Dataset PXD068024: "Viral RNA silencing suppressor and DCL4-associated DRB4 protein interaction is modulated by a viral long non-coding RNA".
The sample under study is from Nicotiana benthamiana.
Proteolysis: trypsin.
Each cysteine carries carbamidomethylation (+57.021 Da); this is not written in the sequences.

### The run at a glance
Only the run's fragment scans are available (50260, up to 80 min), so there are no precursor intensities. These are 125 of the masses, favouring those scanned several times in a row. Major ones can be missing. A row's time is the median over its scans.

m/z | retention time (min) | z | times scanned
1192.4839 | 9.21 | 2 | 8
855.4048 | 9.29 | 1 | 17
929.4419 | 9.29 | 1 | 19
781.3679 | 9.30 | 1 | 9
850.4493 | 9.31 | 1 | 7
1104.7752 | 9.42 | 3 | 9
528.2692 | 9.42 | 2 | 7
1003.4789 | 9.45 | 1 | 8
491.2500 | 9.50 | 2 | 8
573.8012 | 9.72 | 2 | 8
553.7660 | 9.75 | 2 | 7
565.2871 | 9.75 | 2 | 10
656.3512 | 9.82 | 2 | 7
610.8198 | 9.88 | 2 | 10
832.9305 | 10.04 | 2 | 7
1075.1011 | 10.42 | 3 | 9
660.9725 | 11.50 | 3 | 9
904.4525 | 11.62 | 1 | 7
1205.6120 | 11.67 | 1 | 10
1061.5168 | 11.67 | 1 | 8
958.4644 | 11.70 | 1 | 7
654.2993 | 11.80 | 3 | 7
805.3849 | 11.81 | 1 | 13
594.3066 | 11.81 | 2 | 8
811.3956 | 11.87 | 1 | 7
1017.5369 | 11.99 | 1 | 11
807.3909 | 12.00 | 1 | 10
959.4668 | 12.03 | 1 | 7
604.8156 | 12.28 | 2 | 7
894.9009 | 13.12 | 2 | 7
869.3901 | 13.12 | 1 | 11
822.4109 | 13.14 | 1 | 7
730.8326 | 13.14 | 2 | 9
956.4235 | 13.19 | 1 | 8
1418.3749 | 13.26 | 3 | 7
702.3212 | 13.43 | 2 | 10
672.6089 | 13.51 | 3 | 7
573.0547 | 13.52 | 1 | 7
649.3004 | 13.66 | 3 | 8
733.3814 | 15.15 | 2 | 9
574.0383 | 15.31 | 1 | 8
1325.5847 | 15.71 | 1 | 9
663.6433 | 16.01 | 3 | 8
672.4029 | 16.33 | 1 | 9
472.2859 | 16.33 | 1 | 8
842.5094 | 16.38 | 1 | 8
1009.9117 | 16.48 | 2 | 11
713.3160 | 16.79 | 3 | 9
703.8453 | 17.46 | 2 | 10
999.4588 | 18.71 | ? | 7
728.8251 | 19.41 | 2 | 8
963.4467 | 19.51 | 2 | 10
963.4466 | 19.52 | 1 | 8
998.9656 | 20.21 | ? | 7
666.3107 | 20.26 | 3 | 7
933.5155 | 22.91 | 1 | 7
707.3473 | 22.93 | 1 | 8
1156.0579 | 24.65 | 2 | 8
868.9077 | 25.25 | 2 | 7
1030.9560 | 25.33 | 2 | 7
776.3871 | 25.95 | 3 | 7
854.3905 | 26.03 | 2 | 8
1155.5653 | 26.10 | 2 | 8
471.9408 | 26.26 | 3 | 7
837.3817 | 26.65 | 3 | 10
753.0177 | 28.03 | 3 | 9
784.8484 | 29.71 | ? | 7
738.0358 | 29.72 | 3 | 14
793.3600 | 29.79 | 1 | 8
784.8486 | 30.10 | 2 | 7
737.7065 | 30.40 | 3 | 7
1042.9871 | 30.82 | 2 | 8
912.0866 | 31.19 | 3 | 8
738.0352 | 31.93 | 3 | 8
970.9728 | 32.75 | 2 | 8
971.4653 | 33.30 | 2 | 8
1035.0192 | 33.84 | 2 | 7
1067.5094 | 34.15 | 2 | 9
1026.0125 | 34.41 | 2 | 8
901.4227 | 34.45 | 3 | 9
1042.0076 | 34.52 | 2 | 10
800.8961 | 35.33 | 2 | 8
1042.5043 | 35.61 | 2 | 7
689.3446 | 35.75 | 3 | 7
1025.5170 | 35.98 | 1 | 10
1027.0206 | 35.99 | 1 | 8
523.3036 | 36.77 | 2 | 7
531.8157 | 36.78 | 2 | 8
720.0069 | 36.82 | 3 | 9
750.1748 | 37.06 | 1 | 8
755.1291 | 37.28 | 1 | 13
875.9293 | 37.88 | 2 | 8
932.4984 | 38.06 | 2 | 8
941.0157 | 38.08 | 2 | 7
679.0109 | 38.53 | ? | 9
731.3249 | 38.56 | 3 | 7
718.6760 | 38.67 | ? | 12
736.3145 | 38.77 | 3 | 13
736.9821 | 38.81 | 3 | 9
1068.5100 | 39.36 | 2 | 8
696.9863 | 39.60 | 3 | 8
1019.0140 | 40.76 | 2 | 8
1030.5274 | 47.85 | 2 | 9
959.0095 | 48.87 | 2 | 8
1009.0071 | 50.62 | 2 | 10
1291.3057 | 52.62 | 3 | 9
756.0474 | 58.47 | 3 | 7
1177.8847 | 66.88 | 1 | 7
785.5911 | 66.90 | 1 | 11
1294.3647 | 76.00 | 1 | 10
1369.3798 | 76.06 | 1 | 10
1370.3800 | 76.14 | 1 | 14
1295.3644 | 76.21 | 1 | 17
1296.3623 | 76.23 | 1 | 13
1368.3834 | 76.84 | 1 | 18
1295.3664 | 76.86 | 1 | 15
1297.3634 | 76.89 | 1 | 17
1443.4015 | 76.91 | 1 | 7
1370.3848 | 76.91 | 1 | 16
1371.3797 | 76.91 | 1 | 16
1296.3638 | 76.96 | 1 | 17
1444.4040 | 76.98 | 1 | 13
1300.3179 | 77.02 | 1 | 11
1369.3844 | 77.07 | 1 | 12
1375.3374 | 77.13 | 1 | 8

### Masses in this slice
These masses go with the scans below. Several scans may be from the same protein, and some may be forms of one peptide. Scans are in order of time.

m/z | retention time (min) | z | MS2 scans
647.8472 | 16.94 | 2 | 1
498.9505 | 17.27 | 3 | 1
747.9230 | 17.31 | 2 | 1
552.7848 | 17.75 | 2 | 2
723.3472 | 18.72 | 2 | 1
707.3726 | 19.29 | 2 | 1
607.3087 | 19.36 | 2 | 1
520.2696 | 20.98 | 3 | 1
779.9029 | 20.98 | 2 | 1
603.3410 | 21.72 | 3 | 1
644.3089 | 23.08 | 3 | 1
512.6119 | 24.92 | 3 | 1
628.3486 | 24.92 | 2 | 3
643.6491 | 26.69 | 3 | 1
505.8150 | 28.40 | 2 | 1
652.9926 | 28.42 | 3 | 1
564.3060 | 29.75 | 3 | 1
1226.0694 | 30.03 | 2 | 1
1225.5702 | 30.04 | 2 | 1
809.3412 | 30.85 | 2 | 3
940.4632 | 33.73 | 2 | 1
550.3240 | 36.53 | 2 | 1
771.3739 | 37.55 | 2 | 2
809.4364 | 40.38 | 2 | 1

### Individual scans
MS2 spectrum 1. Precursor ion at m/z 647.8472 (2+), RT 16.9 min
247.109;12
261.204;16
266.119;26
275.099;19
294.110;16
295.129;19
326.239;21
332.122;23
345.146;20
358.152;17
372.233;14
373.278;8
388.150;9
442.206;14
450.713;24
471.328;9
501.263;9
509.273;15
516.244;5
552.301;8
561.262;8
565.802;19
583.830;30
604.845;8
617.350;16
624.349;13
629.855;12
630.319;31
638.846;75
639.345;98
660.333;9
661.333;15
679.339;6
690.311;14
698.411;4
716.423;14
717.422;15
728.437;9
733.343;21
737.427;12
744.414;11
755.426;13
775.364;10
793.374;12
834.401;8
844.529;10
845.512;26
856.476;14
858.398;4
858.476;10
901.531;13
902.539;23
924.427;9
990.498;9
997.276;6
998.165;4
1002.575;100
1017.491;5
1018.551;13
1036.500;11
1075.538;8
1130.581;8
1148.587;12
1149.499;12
Fragment assignments: b2-H2O (275.099) | y3 (373.278) | b5-H2O (561.262) | y5 (617.350) | precursor-H2O++ (638.846) | precursor-NH3++ (639.345) | b6-H2O (660.333) | y6-H2O (698.411) | y6 (716.423) | b7-H2O (775.364) | b7 (793.374) | y7 (844.529) | y8 (901.531) | y9 (1002.575) | b9-H2O (1017.491) | b10-H2O (1130.581) | b10 (1148.587)
Proposed peptide: EYTGKVDELIK - 99%
Protein: Clathrin heavy chain (LOC104211205, A0A1U7UQZ7, Nicotiana sylvestris)

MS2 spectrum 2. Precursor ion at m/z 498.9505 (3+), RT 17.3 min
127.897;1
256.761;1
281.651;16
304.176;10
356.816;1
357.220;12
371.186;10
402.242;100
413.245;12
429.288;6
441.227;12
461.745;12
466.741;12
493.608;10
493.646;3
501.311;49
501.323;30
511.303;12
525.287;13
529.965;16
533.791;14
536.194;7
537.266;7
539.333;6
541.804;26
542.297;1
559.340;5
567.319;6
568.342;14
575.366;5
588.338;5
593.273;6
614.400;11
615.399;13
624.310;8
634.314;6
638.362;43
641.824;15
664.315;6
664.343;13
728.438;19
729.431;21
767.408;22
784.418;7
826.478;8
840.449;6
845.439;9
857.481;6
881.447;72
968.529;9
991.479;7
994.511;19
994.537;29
Fragment assignments: y3 (402.242) | b4 (413.245) | b9++ (441.227) | y4 (501.311) | a6 (539.333) | y10++ (541.804) | b6 (567.319) | y5 (614.400) | b7 (638.362) | y6 (728.438) | b8 (767.408) | y7-NH3 (840.449) | y7 (857.481) | b9 (881.447) | y9-NH3 (968.529) | b10 (994.537)
Proposed peptide: KGNLPGAENLVVQR - 99%
Protein: Clathrin heavy chain (LOC104211205, A0A1U7UQZ7, Nicotiana sylvestris)

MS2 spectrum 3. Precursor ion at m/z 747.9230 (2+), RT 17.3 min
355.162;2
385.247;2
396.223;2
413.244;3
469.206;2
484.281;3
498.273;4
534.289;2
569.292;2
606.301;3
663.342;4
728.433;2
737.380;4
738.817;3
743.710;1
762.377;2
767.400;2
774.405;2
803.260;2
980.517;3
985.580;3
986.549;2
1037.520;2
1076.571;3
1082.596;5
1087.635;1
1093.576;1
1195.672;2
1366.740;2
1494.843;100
Same neutral mass as scan 2, at another charge and at about the same time. Shared peaks include that scan's b4, b8 and y6.
Fragment assignments: b4-NH3 (396.223) | b4 (413.244) | y4-NH3 (484.281) | y6 (728.433) | b8 (767.400) | b11-NH3 (1076.571) | y10 (1082.596) | b11 (1093.576) | y11 (1195.672) | y13 (1366.740)
Proposed peptide: KGNLPGAENLVVQR - 90%
Protein: Clathrin heavy chain (LOC104211205, A0A1U7UQZ7, Nicotiana sylvestris)

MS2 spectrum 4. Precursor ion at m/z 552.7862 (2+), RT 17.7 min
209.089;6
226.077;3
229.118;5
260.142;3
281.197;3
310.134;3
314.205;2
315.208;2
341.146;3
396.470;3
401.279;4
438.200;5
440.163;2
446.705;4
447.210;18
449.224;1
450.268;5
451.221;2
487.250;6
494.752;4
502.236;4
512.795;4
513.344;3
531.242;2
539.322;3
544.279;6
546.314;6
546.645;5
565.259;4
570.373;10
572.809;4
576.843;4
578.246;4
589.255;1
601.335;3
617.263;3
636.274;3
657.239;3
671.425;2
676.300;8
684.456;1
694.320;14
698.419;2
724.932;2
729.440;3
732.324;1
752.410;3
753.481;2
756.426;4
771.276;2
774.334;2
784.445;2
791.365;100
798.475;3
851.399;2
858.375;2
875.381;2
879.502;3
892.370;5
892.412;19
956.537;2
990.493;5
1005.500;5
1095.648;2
Fragment assignments: b3 (314.205) | int. PEN (341.146) | y7-NH3++ (438.200) | y7++ (446.705) | y3 (451.221) | precursor-NH3++ (544.279) | y5-H2O (676.300) | y5 (694.320) | y6-NH3 (774.334) | y6 (791.365) | y7-NH3 (875.381) | y7 (892.412) | y8 (1005.500)
Proposed peptide: VLTPENEFR - 99%
Protein: Clathrin heavy chain (LOC104211205, A0A1U7UQZ7, Nicotiana sylvestris)

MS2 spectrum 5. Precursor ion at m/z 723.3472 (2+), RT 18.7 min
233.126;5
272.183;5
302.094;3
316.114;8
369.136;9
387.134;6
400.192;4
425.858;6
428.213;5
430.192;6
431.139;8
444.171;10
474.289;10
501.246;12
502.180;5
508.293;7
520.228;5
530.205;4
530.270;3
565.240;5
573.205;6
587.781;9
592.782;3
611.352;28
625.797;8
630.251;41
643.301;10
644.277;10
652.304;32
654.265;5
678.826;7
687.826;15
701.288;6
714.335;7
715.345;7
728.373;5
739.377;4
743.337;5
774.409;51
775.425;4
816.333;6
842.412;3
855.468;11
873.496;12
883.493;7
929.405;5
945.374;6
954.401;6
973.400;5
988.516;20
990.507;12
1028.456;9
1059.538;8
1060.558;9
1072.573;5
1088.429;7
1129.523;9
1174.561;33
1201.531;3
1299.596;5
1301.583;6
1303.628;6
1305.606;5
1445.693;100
Fragment assignments: int. DAD (302.094) | int. AED (316.114) | b4-H2O (369.136) | int. VYH (400.192) | int. EDAD (431.139) | y4 (474.289) | y9++ (530.270) | b6 (573.205) | y10++ (587.781) | y5 (611.352) | y11-H2O++ (643.301) | y11++ (652.304) | b7-H2O (654.265) | y12-H2O++ (678.826) | y12++ (687.826) | precursor-H2O++ (714.335) | y6 (774.409) | y7-H2O (855.468) | y7 (873.496) | b9-H2O (954.401) | y8 (988.516) | y9 (1059.538) | y10 (1174.561) | b12 (1299.596) | y11 (1303.628)
Proposed peptide: AAEDADVYHDLVK - 99%
Protein: a variant or close relative of Clathrin heavy chain (LOC104211205, A0A1U7UQZ7, Nicotiana sylvestris)

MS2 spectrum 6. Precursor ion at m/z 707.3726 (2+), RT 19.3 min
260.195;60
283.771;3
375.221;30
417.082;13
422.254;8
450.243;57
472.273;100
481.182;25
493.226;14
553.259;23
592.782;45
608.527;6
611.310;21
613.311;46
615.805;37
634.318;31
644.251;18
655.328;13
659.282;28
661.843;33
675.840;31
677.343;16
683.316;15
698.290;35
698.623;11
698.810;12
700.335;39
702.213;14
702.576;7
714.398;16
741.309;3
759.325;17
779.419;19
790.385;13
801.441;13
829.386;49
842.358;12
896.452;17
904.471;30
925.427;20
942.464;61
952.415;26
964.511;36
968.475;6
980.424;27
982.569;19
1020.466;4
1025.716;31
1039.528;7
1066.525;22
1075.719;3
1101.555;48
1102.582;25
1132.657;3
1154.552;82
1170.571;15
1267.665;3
Fragment assignments: y2 (260.195) | y3 (375.221) | b4 (450.243) | y4 (472.273) | int. YSEL (493.226) | b5 (613.311) | b11++ (634.318) | b6-NH3 (683.316) | b6 (700.335) | y6 (714.398) | y7 (801.441) | b7 (829.386) | b8-NH3 (925.427) | b8 (942.464) | y8 (964.511) | b9 (1039.528) | y9 (1101.555) | b10 (1154.552)
Proposed peptide: ALQHYSELPDIK - 99%
Protein: Clathrin heavy chain (LOC104211205, A0A1U7UQZ7, Nicotiana sylvestris)

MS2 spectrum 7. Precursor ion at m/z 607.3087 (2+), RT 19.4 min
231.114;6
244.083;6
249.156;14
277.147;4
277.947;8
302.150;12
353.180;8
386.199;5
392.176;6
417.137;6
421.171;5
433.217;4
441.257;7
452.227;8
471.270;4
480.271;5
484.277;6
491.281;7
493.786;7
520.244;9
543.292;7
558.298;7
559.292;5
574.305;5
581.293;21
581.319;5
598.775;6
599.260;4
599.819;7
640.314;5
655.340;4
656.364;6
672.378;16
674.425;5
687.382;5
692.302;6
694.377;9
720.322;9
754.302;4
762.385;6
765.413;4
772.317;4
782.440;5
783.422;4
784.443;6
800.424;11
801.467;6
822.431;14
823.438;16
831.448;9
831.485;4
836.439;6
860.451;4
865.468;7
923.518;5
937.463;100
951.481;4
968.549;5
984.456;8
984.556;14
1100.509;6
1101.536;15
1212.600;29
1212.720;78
Fragment assignments: a2 (249.156) | b3 (392.176) | b5 (520.244) | y5 (581.293) | y6 (694.377) | y7 (765.413) | y8 (822.431) | y9 (937.463) | y10 (1100.509)
Proposed peptide: LYDGALYEAAK - 99%
Protein: Clathrin heavy chain (LOC104211205, A0A1U7UQZ7, Nicotiana sylvestris)

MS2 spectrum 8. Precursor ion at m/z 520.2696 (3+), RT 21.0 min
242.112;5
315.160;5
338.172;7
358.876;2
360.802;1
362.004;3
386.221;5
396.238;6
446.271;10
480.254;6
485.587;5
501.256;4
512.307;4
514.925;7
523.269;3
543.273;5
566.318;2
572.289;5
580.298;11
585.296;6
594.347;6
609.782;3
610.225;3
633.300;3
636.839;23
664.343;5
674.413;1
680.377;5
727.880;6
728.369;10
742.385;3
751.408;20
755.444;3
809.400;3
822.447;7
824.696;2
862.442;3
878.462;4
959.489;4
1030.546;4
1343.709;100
Fragment assignments: y4 (446.271) | y9++ (480.254) | y11++ (580.298) | y12++ (636.839) | y6 (680.377) | y14-NH3++ (727.880) | y7 (751.408) | y8 (822.447) | y10 (1030.546) | y13 (1343.709)
Proposed peptide: SQALEAHAASFASLR - 99%
Protein: Clathrin heavy chain (LOC104211205, A0A1U7UQZ7, Nicotiana sylvestris)

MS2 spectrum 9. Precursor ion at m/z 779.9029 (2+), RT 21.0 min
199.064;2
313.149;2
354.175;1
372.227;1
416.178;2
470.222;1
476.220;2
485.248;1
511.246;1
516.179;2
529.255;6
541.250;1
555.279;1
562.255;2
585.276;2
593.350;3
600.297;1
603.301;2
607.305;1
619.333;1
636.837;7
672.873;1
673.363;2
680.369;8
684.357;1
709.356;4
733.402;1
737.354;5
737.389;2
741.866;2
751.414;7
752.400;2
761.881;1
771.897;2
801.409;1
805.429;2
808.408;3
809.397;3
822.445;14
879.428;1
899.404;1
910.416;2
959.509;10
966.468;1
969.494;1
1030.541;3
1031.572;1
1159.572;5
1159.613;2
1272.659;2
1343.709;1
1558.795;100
Same neutral mass as scan 8, at another charge and at about the same time. Shared peaks include that scan's y6, y7, y8, y10, y12++ and y13.
Fragment assignments: b5-H2O (511.246) | b5 (529.255) | y5 (593.350) | b6 (600.297) | y12++ (636.837) | y6 (680.369) | a7 (709.356) | y7-H2O (733.402) | b7 (737.354) | y7 (751.414) | y8-NH3 (805.429) | b8 (808.408) | y8 (822.445) | b9 (879.428) | y9 (959.509) | b10 (966.468) | y10 (1030.541) | y11 (1159.572) | y12 (1272.659) | y13 (1343.709) | precursor (1558.795)
Proposed peptide: SQALEAHAASFASLR - 99%
Protein: Clathrin heavy chain (LOC104211205, A0A1U7UQZ7, Nicotiana sylvestris)

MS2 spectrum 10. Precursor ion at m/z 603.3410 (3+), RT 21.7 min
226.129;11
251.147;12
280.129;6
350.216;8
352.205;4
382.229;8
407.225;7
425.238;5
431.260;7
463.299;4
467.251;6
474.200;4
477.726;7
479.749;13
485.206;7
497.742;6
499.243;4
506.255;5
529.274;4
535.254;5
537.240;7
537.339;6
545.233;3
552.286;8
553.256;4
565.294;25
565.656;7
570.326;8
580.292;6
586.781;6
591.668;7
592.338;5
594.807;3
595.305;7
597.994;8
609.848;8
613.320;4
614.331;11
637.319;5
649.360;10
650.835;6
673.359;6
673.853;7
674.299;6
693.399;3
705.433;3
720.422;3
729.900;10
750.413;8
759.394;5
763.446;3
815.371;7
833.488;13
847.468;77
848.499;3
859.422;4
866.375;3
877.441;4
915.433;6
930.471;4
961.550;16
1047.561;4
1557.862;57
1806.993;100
Fragment assignments: b2 (251.147) | b3 (350.216) | b4 (463.299) | y9-NH3++ (479.749) | y11++ (552.286) | y5 (565.294) | b5 (592.338) | int. PGKPSF (614.331) | y13++ (673.359) | y6 (693.399) | b6 (705.433) | y14++ (729.900) | y7 (750.413) | b8 (833.488) | y8 (847.468) | b9 (961.550) | y15 (1557.862)
Proposed peptide: LHVIELGAQPGKPSFSK - 99%
Protein: Clathrin heavy chain (LOC104211205, A0A1U7UQZ7, Nicotiana sylvestris)

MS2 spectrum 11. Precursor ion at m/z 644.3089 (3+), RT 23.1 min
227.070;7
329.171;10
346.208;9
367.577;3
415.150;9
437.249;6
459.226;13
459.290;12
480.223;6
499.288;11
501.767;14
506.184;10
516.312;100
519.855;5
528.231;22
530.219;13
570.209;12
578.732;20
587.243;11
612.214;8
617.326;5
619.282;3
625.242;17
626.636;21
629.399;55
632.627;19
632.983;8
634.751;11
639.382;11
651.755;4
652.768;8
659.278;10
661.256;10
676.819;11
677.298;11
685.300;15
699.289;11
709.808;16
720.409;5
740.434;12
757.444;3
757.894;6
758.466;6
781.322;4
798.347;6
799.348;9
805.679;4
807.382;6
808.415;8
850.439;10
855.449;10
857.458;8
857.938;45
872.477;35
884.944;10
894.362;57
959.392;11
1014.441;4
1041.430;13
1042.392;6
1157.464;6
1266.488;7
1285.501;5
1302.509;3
Fragment assignments: y3 (346.208) | b4-H2O (415.150) | y4 (459.290) | y5-NH3 (499.288) | y9-NH3++ (501.767) | y5 (516.312) | b5-H2O (528.231) | b9++ (530.219) | b10-H2O++ (578.732) | y6 (629.399) | b11++ (651.755) | b12-H2O++ (699.289) | y7-NH3 (740.434) | y7 (757.444) | y14++ (807.382) | y8-NH3 (855.449) | y15++ (857.938) | y8 (872.477) | b8-H2O (894.362) | b9-H2O (1041.430) | b9-NH3 (1042.392) | b11-NH3 (1285.501) | b11 (1302.509)
Proposed peptide: ESTDLHDNFDQIGLAQK - 90%
Protein: a variant or close relative of Clathrin heavy chain (LOC104211205, A0A1U7UQZ7, Nicotiana sylvestris)

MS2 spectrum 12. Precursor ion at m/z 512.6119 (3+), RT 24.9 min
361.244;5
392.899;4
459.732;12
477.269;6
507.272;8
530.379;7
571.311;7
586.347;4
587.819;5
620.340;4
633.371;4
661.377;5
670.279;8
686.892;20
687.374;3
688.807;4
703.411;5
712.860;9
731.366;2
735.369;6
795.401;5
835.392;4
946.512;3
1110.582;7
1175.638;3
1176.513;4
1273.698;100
Fragment assignments: y3 (361.244) | y10++ (587.819) | y12++ (686.892) | y6 (703.411) | y8 (946.512) | y11 (1273.698)
Proposed peptide: YVVDIDKNIDITK - 99%
Protein: 26S protease regulatory subunit 8 homolog A (LOC104212705, A0A1U7UWE5, Nicotiana sylvestris)

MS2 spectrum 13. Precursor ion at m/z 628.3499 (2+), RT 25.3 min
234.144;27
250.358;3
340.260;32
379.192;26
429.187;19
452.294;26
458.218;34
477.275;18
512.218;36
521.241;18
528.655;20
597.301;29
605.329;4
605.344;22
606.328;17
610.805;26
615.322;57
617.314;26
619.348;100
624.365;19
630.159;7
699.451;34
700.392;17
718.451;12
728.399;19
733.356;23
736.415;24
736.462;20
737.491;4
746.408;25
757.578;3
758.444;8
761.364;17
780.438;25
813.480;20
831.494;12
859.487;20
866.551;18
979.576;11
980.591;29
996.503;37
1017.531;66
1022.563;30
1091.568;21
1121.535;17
Fragment assignments: y2 (234.144) | int. ILI (340.260) | y3-H2O (379.192) | b5-H2O (615.322) | precursor-H2O++ (619.348) | y6-H2O (718.451) | b6-H2O (728.399) | y6 (736.462) | b6 (746.408) | a7 (831.494) | b7 (859.487) | y8 (979.576) | b8 (1022.563) | b9-H2O (1091.568)
Proposed peptide: EFDKILIYSK - 95%
Protein: Clathrin heavy chain (LOC104211205, A0A1U7UQZ7, Nicotiana sylvestris)

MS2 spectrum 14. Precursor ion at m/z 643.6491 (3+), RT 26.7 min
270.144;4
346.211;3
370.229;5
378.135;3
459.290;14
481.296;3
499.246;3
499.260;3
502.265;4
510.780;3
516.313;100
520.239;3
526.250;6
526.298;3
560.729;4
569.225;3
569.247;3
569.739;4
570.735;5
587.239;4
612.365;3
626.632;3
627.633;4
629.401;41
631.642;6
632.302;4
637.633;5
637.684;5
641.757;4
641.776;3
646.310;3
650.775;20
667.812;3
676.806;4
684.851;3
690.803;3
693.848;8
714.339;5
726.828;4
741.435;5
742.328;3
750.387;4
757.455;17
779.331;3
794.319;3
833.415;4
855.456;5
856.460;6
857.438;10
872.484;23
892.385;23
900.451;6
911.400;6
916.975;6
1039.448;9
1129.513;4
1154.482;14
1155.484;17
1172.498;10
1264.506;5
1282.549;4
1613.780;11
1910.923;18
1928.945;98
Fragment assignments: y3 (346.211) | y4 (459.290) | y5 (516.313) | b5-H2O (526.250) | y6-NH3 (612.365) | y6 (629.401) | b11-H2O++ (641.776) | b11++ (650.775) | b13-H2O++ (726.828) | y7 (757.455) | y8-NH3 (855.456) | y8 (872.484) | b8-H2O (892.385) | y16++ (900.451) | b9-H2O (1039.448) | b10-H2O (1154.482) | b10-H2O isotope (1155.484) | b10 (1172.498) | b11-H2O (1282.549) | y14 (1613.780) | precursor (1928.945)
Proposed peptide: ESVDLHDNFDQIGLAQK - 99%
Protein: a variant or close relative of Clathrin heavy chain (LOC104211205, A0A1U7UQZ7, Nicotiana sylvestris)

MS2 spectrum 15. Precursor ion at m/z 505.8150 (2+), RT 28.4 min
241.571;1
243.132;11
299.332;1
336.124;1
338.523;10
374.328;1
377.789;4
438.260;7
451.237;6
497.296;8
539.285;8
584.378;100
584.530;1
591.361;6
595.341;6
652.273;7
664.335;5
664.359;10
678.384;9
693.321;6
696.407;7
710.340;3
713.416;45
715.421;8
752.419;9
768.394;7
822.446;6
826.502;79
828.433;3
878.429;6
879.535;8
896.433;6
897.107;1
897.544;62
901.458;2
Fragment assignments: int. LE (243.132) | precursor-NH3++ (497.296) | y5 (584.378) | y6 (713.416) | y7 (826.502) | y8-H2O (879.535) | y8 (897.544)
Proposed peptide: LALEPLQVK - 98%
Protein: Homeobox-leucine zipper protein MERISTEM L1-like (LOC104237760, A0A1U7XKY7, Nicotiana sylvestris)

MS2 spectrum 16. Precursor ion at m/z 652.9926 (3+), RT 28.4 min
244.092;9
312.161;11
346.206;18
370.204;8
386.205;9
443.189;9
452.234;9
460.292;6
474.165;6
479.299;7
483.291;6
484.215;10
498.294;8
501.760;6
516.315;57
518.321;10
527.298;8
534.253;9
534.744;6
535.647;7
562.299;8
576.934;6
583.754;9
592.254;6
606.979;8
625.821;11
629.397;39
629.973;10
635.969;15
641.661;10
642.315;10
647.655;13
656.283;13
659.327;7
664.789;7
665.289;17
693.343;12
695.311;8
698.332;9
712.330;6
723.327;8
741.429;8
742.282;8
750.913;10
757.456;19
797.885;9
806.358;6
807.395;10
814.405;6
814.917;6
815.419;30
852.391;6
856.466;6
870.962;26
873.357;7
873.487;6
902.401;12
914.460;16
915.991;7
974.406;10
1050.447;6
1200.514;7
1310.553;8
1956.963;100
Fragment assignments: y3 (346.206) | y9-NH3++ (501.760) | y5 (516.315) | y6 (629.397) | b11-NH3++ (656.283) | b11++ (664.789) | y12++ (693.343) | b12-H2O++ (712.330) | y7 (757.456) | y14++ (814.405) | y16++ (914.460) | b10 (1200.514) | b11-H2O (1310.553) | precursor (1956.963)
Proposed peptide: ESIELHDNFDQIGLAQK - 99%
Protein: Clathrin heavy chain (LOC104211205, A0A1U7UQZ7, Nicotiana sylvestris)

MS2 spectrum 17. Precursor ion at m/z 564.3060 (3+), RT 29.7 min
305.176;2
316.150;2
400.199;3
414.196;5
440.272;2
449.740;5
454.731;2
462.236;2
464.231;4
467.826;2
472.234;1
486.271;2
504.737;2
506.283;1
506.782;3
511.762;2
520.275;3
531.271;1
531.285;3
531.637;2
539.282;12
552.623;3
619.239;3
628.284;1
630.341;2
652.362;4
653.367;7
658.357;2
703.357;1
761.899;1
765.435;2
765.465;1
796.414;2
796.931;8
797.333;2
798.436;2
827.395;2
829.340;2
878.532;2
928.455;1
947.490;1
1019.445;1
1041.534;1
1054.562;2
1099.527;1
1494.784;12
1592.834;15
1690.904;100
Fragment assignments: y3 (305.176) | b9-H2O++ (454.731) | b10-NH3++ (511.762) | b10++ (520.275) | y15+++ (531.285) | y5 (539.282) | y6 (652.362) | y12-H2O++ (653.367) | y7 (765.465) | y15++ (796.414) | y8 (878.532) | y14 (1494.784) | precursor (1690.904)
Proposed peptide: VPGNDKDSILISFASK - 90%
Protein: Clathrin heavy chain (LOC104211205, A0A1U7UQZ7, Nicotiana sylvestris)

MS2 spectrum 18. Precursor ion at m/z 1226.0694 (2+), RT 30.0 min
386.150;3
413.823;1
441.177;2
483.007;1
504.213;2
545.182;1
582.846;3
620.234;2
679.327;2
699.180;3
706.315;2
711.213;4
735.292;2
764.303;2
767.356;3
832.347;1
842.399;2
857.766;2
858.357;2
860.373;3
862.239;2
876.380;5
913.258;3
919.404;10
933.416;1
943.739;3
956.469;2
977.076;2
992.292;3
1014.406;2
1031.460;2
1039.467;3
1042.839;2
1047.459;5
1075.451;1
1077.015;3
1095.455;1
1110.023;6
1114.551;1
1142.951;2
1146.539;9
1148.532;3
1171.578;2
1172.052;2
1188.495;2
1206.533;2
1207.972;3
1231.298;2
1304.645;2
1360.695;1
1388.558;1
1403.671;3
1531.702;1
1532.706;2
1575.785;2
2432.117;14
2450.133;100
Fragment assignments: b5 (504.213) | b9-H2O (858.357) | b9 (876.380) | y8 (919.404) | y19++ (1031.460) | y9 (1047.459) | y10 (1146.539) | b14 (1403.671) | precursor (2450.133)
Proposed peptide: MTVGDDGSLSEIVVQGDDQEVEK at M+1 - 90%
Protein: Uncharacterized protein LOC104224012 (LOC104224012, A0A1U7W5H6, Nicotiana sylvestris)

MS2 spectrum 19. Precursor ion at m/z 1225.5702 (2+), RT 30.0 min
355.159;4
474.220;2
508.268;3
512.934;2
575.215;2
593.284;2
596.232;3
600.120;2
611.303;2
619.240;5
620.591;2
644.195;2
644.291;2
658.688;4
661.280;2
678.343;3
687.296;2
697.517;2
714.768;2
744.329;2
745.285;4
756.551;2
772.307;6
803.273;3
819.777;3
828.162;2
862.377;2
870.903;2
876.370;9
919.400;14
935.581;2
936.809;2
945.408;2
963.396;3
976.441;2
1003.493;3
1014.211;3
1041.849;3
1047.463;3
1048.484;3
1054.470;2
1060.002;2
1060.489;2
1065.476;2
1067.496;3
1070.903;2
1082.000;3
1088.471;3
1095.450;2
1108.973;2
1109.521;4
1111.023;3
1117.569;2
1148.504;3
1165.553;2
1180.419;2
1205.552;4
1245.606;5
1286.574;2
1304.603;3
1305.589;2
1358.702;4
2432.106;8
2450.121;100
Fragment assignments: b6 (619.240) | b8-H2O (745.285) | y7 (862.377) | b9 (876.370) | y8 (919.400) | b10-H2O (945.408) | b10 (963.396) | y9 (1047.463) | y20++ (1060.002) | y21++ (1109.521) | b12 (1205.552) | y11 (1245.606) | b13-H2O (1286.574) | b13 (1304.603) | y12 (1358.702) | precursor (2450.121)
Proposed peptide: MTVGDDGSLSEIVVQGDDQEVEK - 99%
Protein: Uncharacterized protein LOC104224012 (LOC104224012, A0A1U7W5H6, Nicotiana sylvestris)

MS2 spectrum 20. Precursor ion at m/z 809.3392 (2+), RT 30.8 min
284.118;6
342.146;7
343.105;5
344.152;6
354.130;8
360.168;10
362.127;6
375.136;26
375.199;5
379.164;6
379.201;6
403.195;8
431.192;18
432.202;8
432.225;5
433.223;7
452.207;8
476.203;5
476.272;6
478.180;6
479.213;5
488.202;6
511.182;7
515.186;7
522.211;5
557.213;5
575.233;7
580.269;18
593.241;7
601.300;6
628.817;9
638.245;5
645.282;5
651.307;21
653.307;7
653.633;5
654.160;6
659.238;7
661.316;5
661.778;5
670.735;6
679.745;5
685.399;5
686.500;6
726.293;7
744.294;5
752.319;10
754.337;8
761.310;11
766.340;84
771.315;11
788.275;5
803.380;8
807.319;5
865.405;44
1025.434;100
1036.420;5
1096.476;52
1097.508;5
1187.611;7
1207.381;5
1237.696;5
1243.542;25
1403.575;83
Fragment assignments: b3 (375.136) | y3-H2O (433.223) | b4 (522.211) | b5-H2O (575.233) | y4 (580.269) | b5 (593.241) | y5 (651.307) | y6 (766.340) | y7 (865.405) | y8 (1025.434) | y9 (1096.476) | y10 (1243.542) | y11 (1403.575)
Proposed peptide: DVCFACVDAEEFR - 99%
Protein: a variant or close relative of Clathrin heavy chain (LOC104211205, A0A1U7UQZ7, Nicotiana sylvestris)

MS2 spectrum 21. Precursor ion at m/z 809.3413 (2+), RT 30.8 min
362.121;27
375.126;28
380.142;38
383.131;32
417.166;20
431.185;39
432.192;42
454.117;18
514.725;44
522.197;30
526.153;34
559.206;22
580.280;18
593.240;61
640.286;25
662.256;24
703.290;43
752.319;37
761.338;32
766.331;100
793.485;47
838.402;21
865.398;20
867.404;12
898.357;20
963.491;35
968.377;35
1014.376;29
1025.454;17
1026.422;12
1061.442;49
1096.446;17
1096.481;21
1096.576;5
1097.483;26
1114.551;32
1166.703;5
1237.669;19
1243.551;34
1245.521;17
Same precursor as scan 20 and at about the same time. The peaks in common include scan 20's b3, b5, y4, y6, y7, y8, y9 and y10.
Fragment assignments: b3 (375.126) | b4 (522.197) | y4 (580.280) | b5 (593.240) | y6 (766.331) | y7 (865.398) | y8 (1025.454) | y9 (1096.481) | y9 isotope (1097.483) | y10 (1243.551)
Proposed peptide: DVCFACVDAEEFR - 99%
Protein: a variant or close relative of Clathrin heavy chain (LOC104211205, A0A1U7UQZ7, Nicotiana sylvestris)

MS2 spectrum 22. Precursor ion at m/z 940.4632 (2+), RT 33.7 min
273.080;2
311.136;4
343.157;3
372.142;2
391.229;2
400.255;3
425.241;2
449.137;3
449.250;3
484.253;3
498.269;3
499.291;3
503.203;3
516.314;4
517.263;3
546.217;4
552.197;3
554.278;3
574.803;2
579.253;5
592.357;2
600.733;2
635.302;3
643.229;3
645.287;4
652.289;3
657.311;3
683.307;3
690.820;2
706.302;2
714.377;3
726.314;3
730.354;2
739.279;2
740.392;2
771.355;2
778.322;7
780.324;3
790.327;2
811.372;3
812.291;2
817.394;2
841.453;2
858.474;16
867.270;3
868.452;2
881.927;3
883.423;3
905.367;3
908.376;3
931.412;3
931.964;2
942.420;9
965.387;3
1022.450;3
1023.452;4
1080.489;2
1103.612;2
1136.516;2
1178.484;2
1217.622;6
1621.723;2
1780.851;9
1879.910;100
Fragment assignments: y4-NH3 (499.291) | y4 (516.314) | b6-H2O (645.287) | b7 (778.322) | y8-NH3 (841.453) | y8 (858.474) | y16-H2O++ (881.927) | b9 (1022.450) | y11 (1217.622) | y16 (1780.851) | precursor (1879.910)
Proposed peptide: VPDSTYDMIGGLDQQIK - 90%
Protein: 26S protease regulatory subunit 8 homolog A (LOC104212705, A0A1U7UWE5, Nicotiana sylvestris)

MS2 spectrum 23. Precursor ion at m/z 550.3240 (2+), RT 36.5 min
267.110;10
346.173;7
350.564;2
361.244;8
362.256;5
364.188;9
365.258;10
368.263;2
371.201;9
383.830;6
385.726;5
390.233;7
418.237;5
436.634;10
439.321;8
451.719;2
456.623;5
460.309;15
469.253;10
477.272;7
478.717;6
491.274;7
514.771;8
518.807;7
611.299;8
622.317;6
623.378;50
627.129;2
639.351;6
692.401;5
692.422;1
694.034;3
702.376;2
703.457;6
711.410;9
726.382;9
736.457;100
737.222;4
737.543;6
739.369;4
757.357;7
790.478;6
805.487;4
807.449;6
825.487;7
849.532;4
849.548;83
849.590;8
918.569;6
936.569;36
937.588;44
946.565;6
Fragment assignments: b3-H2O (346.173) | y3 (361.244) | b3 (364.188) | y4 (460.309) | b4 (477.272) | b5-H2O (622.317) | y5 (623.378) | y6 (736.457) | y7 (849.548) | y8-H2O (918.569) | y8 (936.569)
Proposed peptide: YSLIYVITK - 99%
Protein: a variant or close relative of Clathrin heavy chain (LOC104211205, A0A1U7UQZ7, Nicotiana sylvestris)

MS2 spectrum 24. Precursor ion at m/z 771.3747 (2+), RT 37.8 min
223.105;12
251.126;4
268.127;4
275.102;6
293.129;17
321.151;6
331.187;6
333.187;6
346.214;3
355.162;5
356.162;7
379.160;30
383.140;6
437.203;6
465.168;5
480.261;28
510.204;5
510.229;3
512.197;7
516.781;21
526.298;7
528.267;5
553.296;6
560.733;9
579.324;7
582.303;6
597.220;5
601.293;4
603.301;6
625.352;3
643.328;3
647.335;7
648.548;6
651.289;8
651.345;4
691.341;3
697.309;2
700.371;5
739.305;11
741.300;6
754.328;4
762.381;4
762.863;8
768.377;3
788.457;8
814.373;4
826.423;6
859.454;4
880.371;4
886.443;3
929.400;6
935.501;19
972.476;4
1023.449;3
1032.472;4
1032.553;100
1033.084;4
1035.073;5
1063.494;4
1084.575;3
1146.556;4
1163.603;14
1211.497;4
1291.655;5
Fragment assignments: a2 (223.105) | int. VVF (346.214) | int. PEQ (355.162) | b3 (379.160) | y3 (480.261) | b4 (510.204) | y8++ (516.781) | int. PEQVV (553.296) | y4 (579.324) | y9++ (582.303) | int. PEQVVF (700.371) | precursor-H2O++ (762.381) | precursor-NH3++ (762.863) | y7 (935.501) | y8 (1032.553) | y9-NH3 (1146.556) | y9 (1163.603) | y10 (1291.655)
Proposed peptide: SYQMPEQVVFWK - 99%
Protein: a variant or close relative of Clathrin heavy chain (LOC104211205, A0A1U7UQZ7, Nicotiana sylvestris)

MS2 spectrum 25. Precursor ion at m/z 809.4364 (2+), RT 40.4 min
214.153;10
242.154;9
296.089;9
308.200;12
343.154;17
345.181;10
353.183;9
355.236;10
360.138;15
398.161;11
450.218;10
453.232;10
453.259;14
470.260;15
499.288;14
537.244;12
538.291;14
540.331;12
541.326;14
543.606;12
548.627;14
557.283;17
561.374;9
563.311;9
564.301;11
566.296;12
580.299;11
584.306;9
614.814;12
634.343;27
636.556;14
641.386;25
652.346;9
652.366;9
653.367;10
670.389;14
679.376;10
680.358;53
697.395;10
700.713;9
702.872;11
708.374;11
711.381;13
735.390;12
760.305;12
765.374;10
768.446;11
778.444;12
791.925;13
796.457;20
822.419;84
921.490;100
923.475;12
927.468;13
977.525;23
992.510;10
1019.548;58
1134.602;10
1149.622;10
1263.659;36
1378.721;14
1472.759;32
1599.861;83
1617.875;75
Fragment assignments: a2 (214.153) | b2 (242.154) | y3-H2O (345.181) | b3 (355.236) | y4 (450.218) | b4-NH3 (453.232) | b4 (470.260) | y5 (563.311) | y11-NH3++ (566.296) | b5-H2O (580.299) | y6 (634.343) | b6-H2O (679.376) | b6-NH3 (680.358) | b6 (697.395) | y7 (735.390) | b7-H2O (778.444) | b7 (796.457) | y8 (822.419) | y9 (921.490) | y12 (1263.659) | y14-NH3 (1472.759) | precursor (1617.875)
Proposed peptide: QLIDQVVSTALSESK - 99%
Protein: a variant or close relative of Clathrin heavy chain (LOC104211205, A0A1U7UQZ7, Nicotiana sylvestris)

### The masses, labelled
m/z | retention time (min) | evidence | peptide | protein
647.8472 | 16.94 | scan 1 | EYTGKVDELIK | Clathrin heavy chain (A0A1U7UQZ7)
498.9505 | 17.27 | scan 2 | KGNLPGAENLVVQR | Clathrin heavy chain (A0A1U7UQZ7)
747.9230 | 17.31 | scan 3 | KGNLPGAENLVVQR | Clathrin heavy chain (A0A1U7UQZ7)
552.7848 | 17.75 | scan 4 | VLTPENEFR | Clathrin heavy chain (A0A1U7UQZ7)
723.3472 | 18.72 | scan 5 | AAEDADVYHDLVK | a variant or close relative of Clathrin heavy chain (A0A1U7UQZ7)
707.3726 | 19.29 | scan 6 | ALQHYSELPDIK | Clathrin heavy chain (A0A1U7UQZ7)
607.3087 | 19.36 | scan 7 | LYDGALYEAAK | Clathrin heavy chain (A0A1U7UQZ7)
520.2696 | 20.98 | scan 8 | SQALEAHAASFASLR | Clathrin heavy chain (A0A1U7UQZ7)
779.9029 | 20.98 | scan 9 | SQALEAHAASFASLR | Clathrin heavy chain (A0A1U7UQZ7)
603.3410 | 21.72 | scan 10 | LHVIELGAQPGKPSFSK | Clathrin heavy chain (A0A1U7UQZ7)
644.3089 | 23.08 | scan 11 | ESTDLHDNFDQIGLAQK | a variant or close relative of Clathrin heavy chain (A0A1U7UQZ7)
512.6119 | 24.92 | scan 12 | YVVDIDKNIDITK | 26S protease regulatory subunit 8 homolog A (A0A1U7UWE5)
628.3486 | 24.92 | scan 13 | EFDKILIYSK | Clathrin heavy chain (A0A1U7UQZ7)
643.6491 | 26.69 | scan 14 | ESVDLHDNFDQIGLAQK | a variant or close relative of Clathrin heavy chain (A0A1U7UQZ7)
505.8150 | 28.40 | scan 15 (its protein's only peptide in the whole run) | LALEPLQVK | Homeobox-leucine zipper protein MERISTEM L1-like (A0A1U7XKY7) (rests on one peptide)
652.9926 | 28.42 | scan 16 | ESIELHDNFDQIGLAQK | Clathrin heavy chain (A0A1U7UQZ7)
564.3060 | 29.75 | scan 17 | VPGNDKDSILISFASK | Clathrin heavy chain (A0A1U7UQZ7)
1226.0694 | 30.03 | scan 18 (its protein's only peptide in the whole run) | MTVGDDGSLSEIVVQGDDQEVEK at M+1 | Uncharacterized protein LOC104224012 (A0A1U7W5H6) (rests on one peptide)
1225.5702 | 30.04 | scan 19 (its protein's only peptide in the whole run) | MTVGDDGSLSEIVVQGDDQEVEK | Uncharacterized protein LOC104224012 (A0A1U7W5H6) (rests on one peptide)
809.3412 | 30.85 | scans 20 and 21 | DVCFACVDAEEFR | a variant or close relative of Clathrin heavy chain (A0A1U7UQZ7)
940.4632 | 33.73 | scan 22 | VPDSTYDMIGGLDQQIK | 26S protease regulatory subunit 8 homolog A (A0A1U7UWE5)
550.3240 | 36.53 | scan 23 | YSLIYVITK | a variant or close relative of Clathrin heavy chain (A0A1U7UQZ7)
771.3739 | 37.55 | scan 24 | SYQMPEQVVFWK | a variant or close relative of Clathrin heavy chain (A0A1U7UQZ7)
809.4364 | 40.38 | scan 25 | QLIDQVVSTALSESK | a variant or close relative of Clathrin heavy chain (A0A1U7UQZ7)

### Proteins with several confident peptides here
- Scans 1, 2, 3, 4, 5, 6, 7, 8, 9, 10, 11, 13, 14, 16, 17, 20, 21, 23, 24 and 25: 17 peptides of Clathrin heavy chain (LOC104211205, A0A1U7UQZ7, Nicotiana sylvestris) or of its close relatives.
- Scans 12 and 22: 2 peptides of 26S protease regulatory subunit 8 homolog A (LOC104212705, A0A1U7UWE5, Nicotiana sylvestris). These scans cover residues 10-22 and 58-74 of its 322 residues.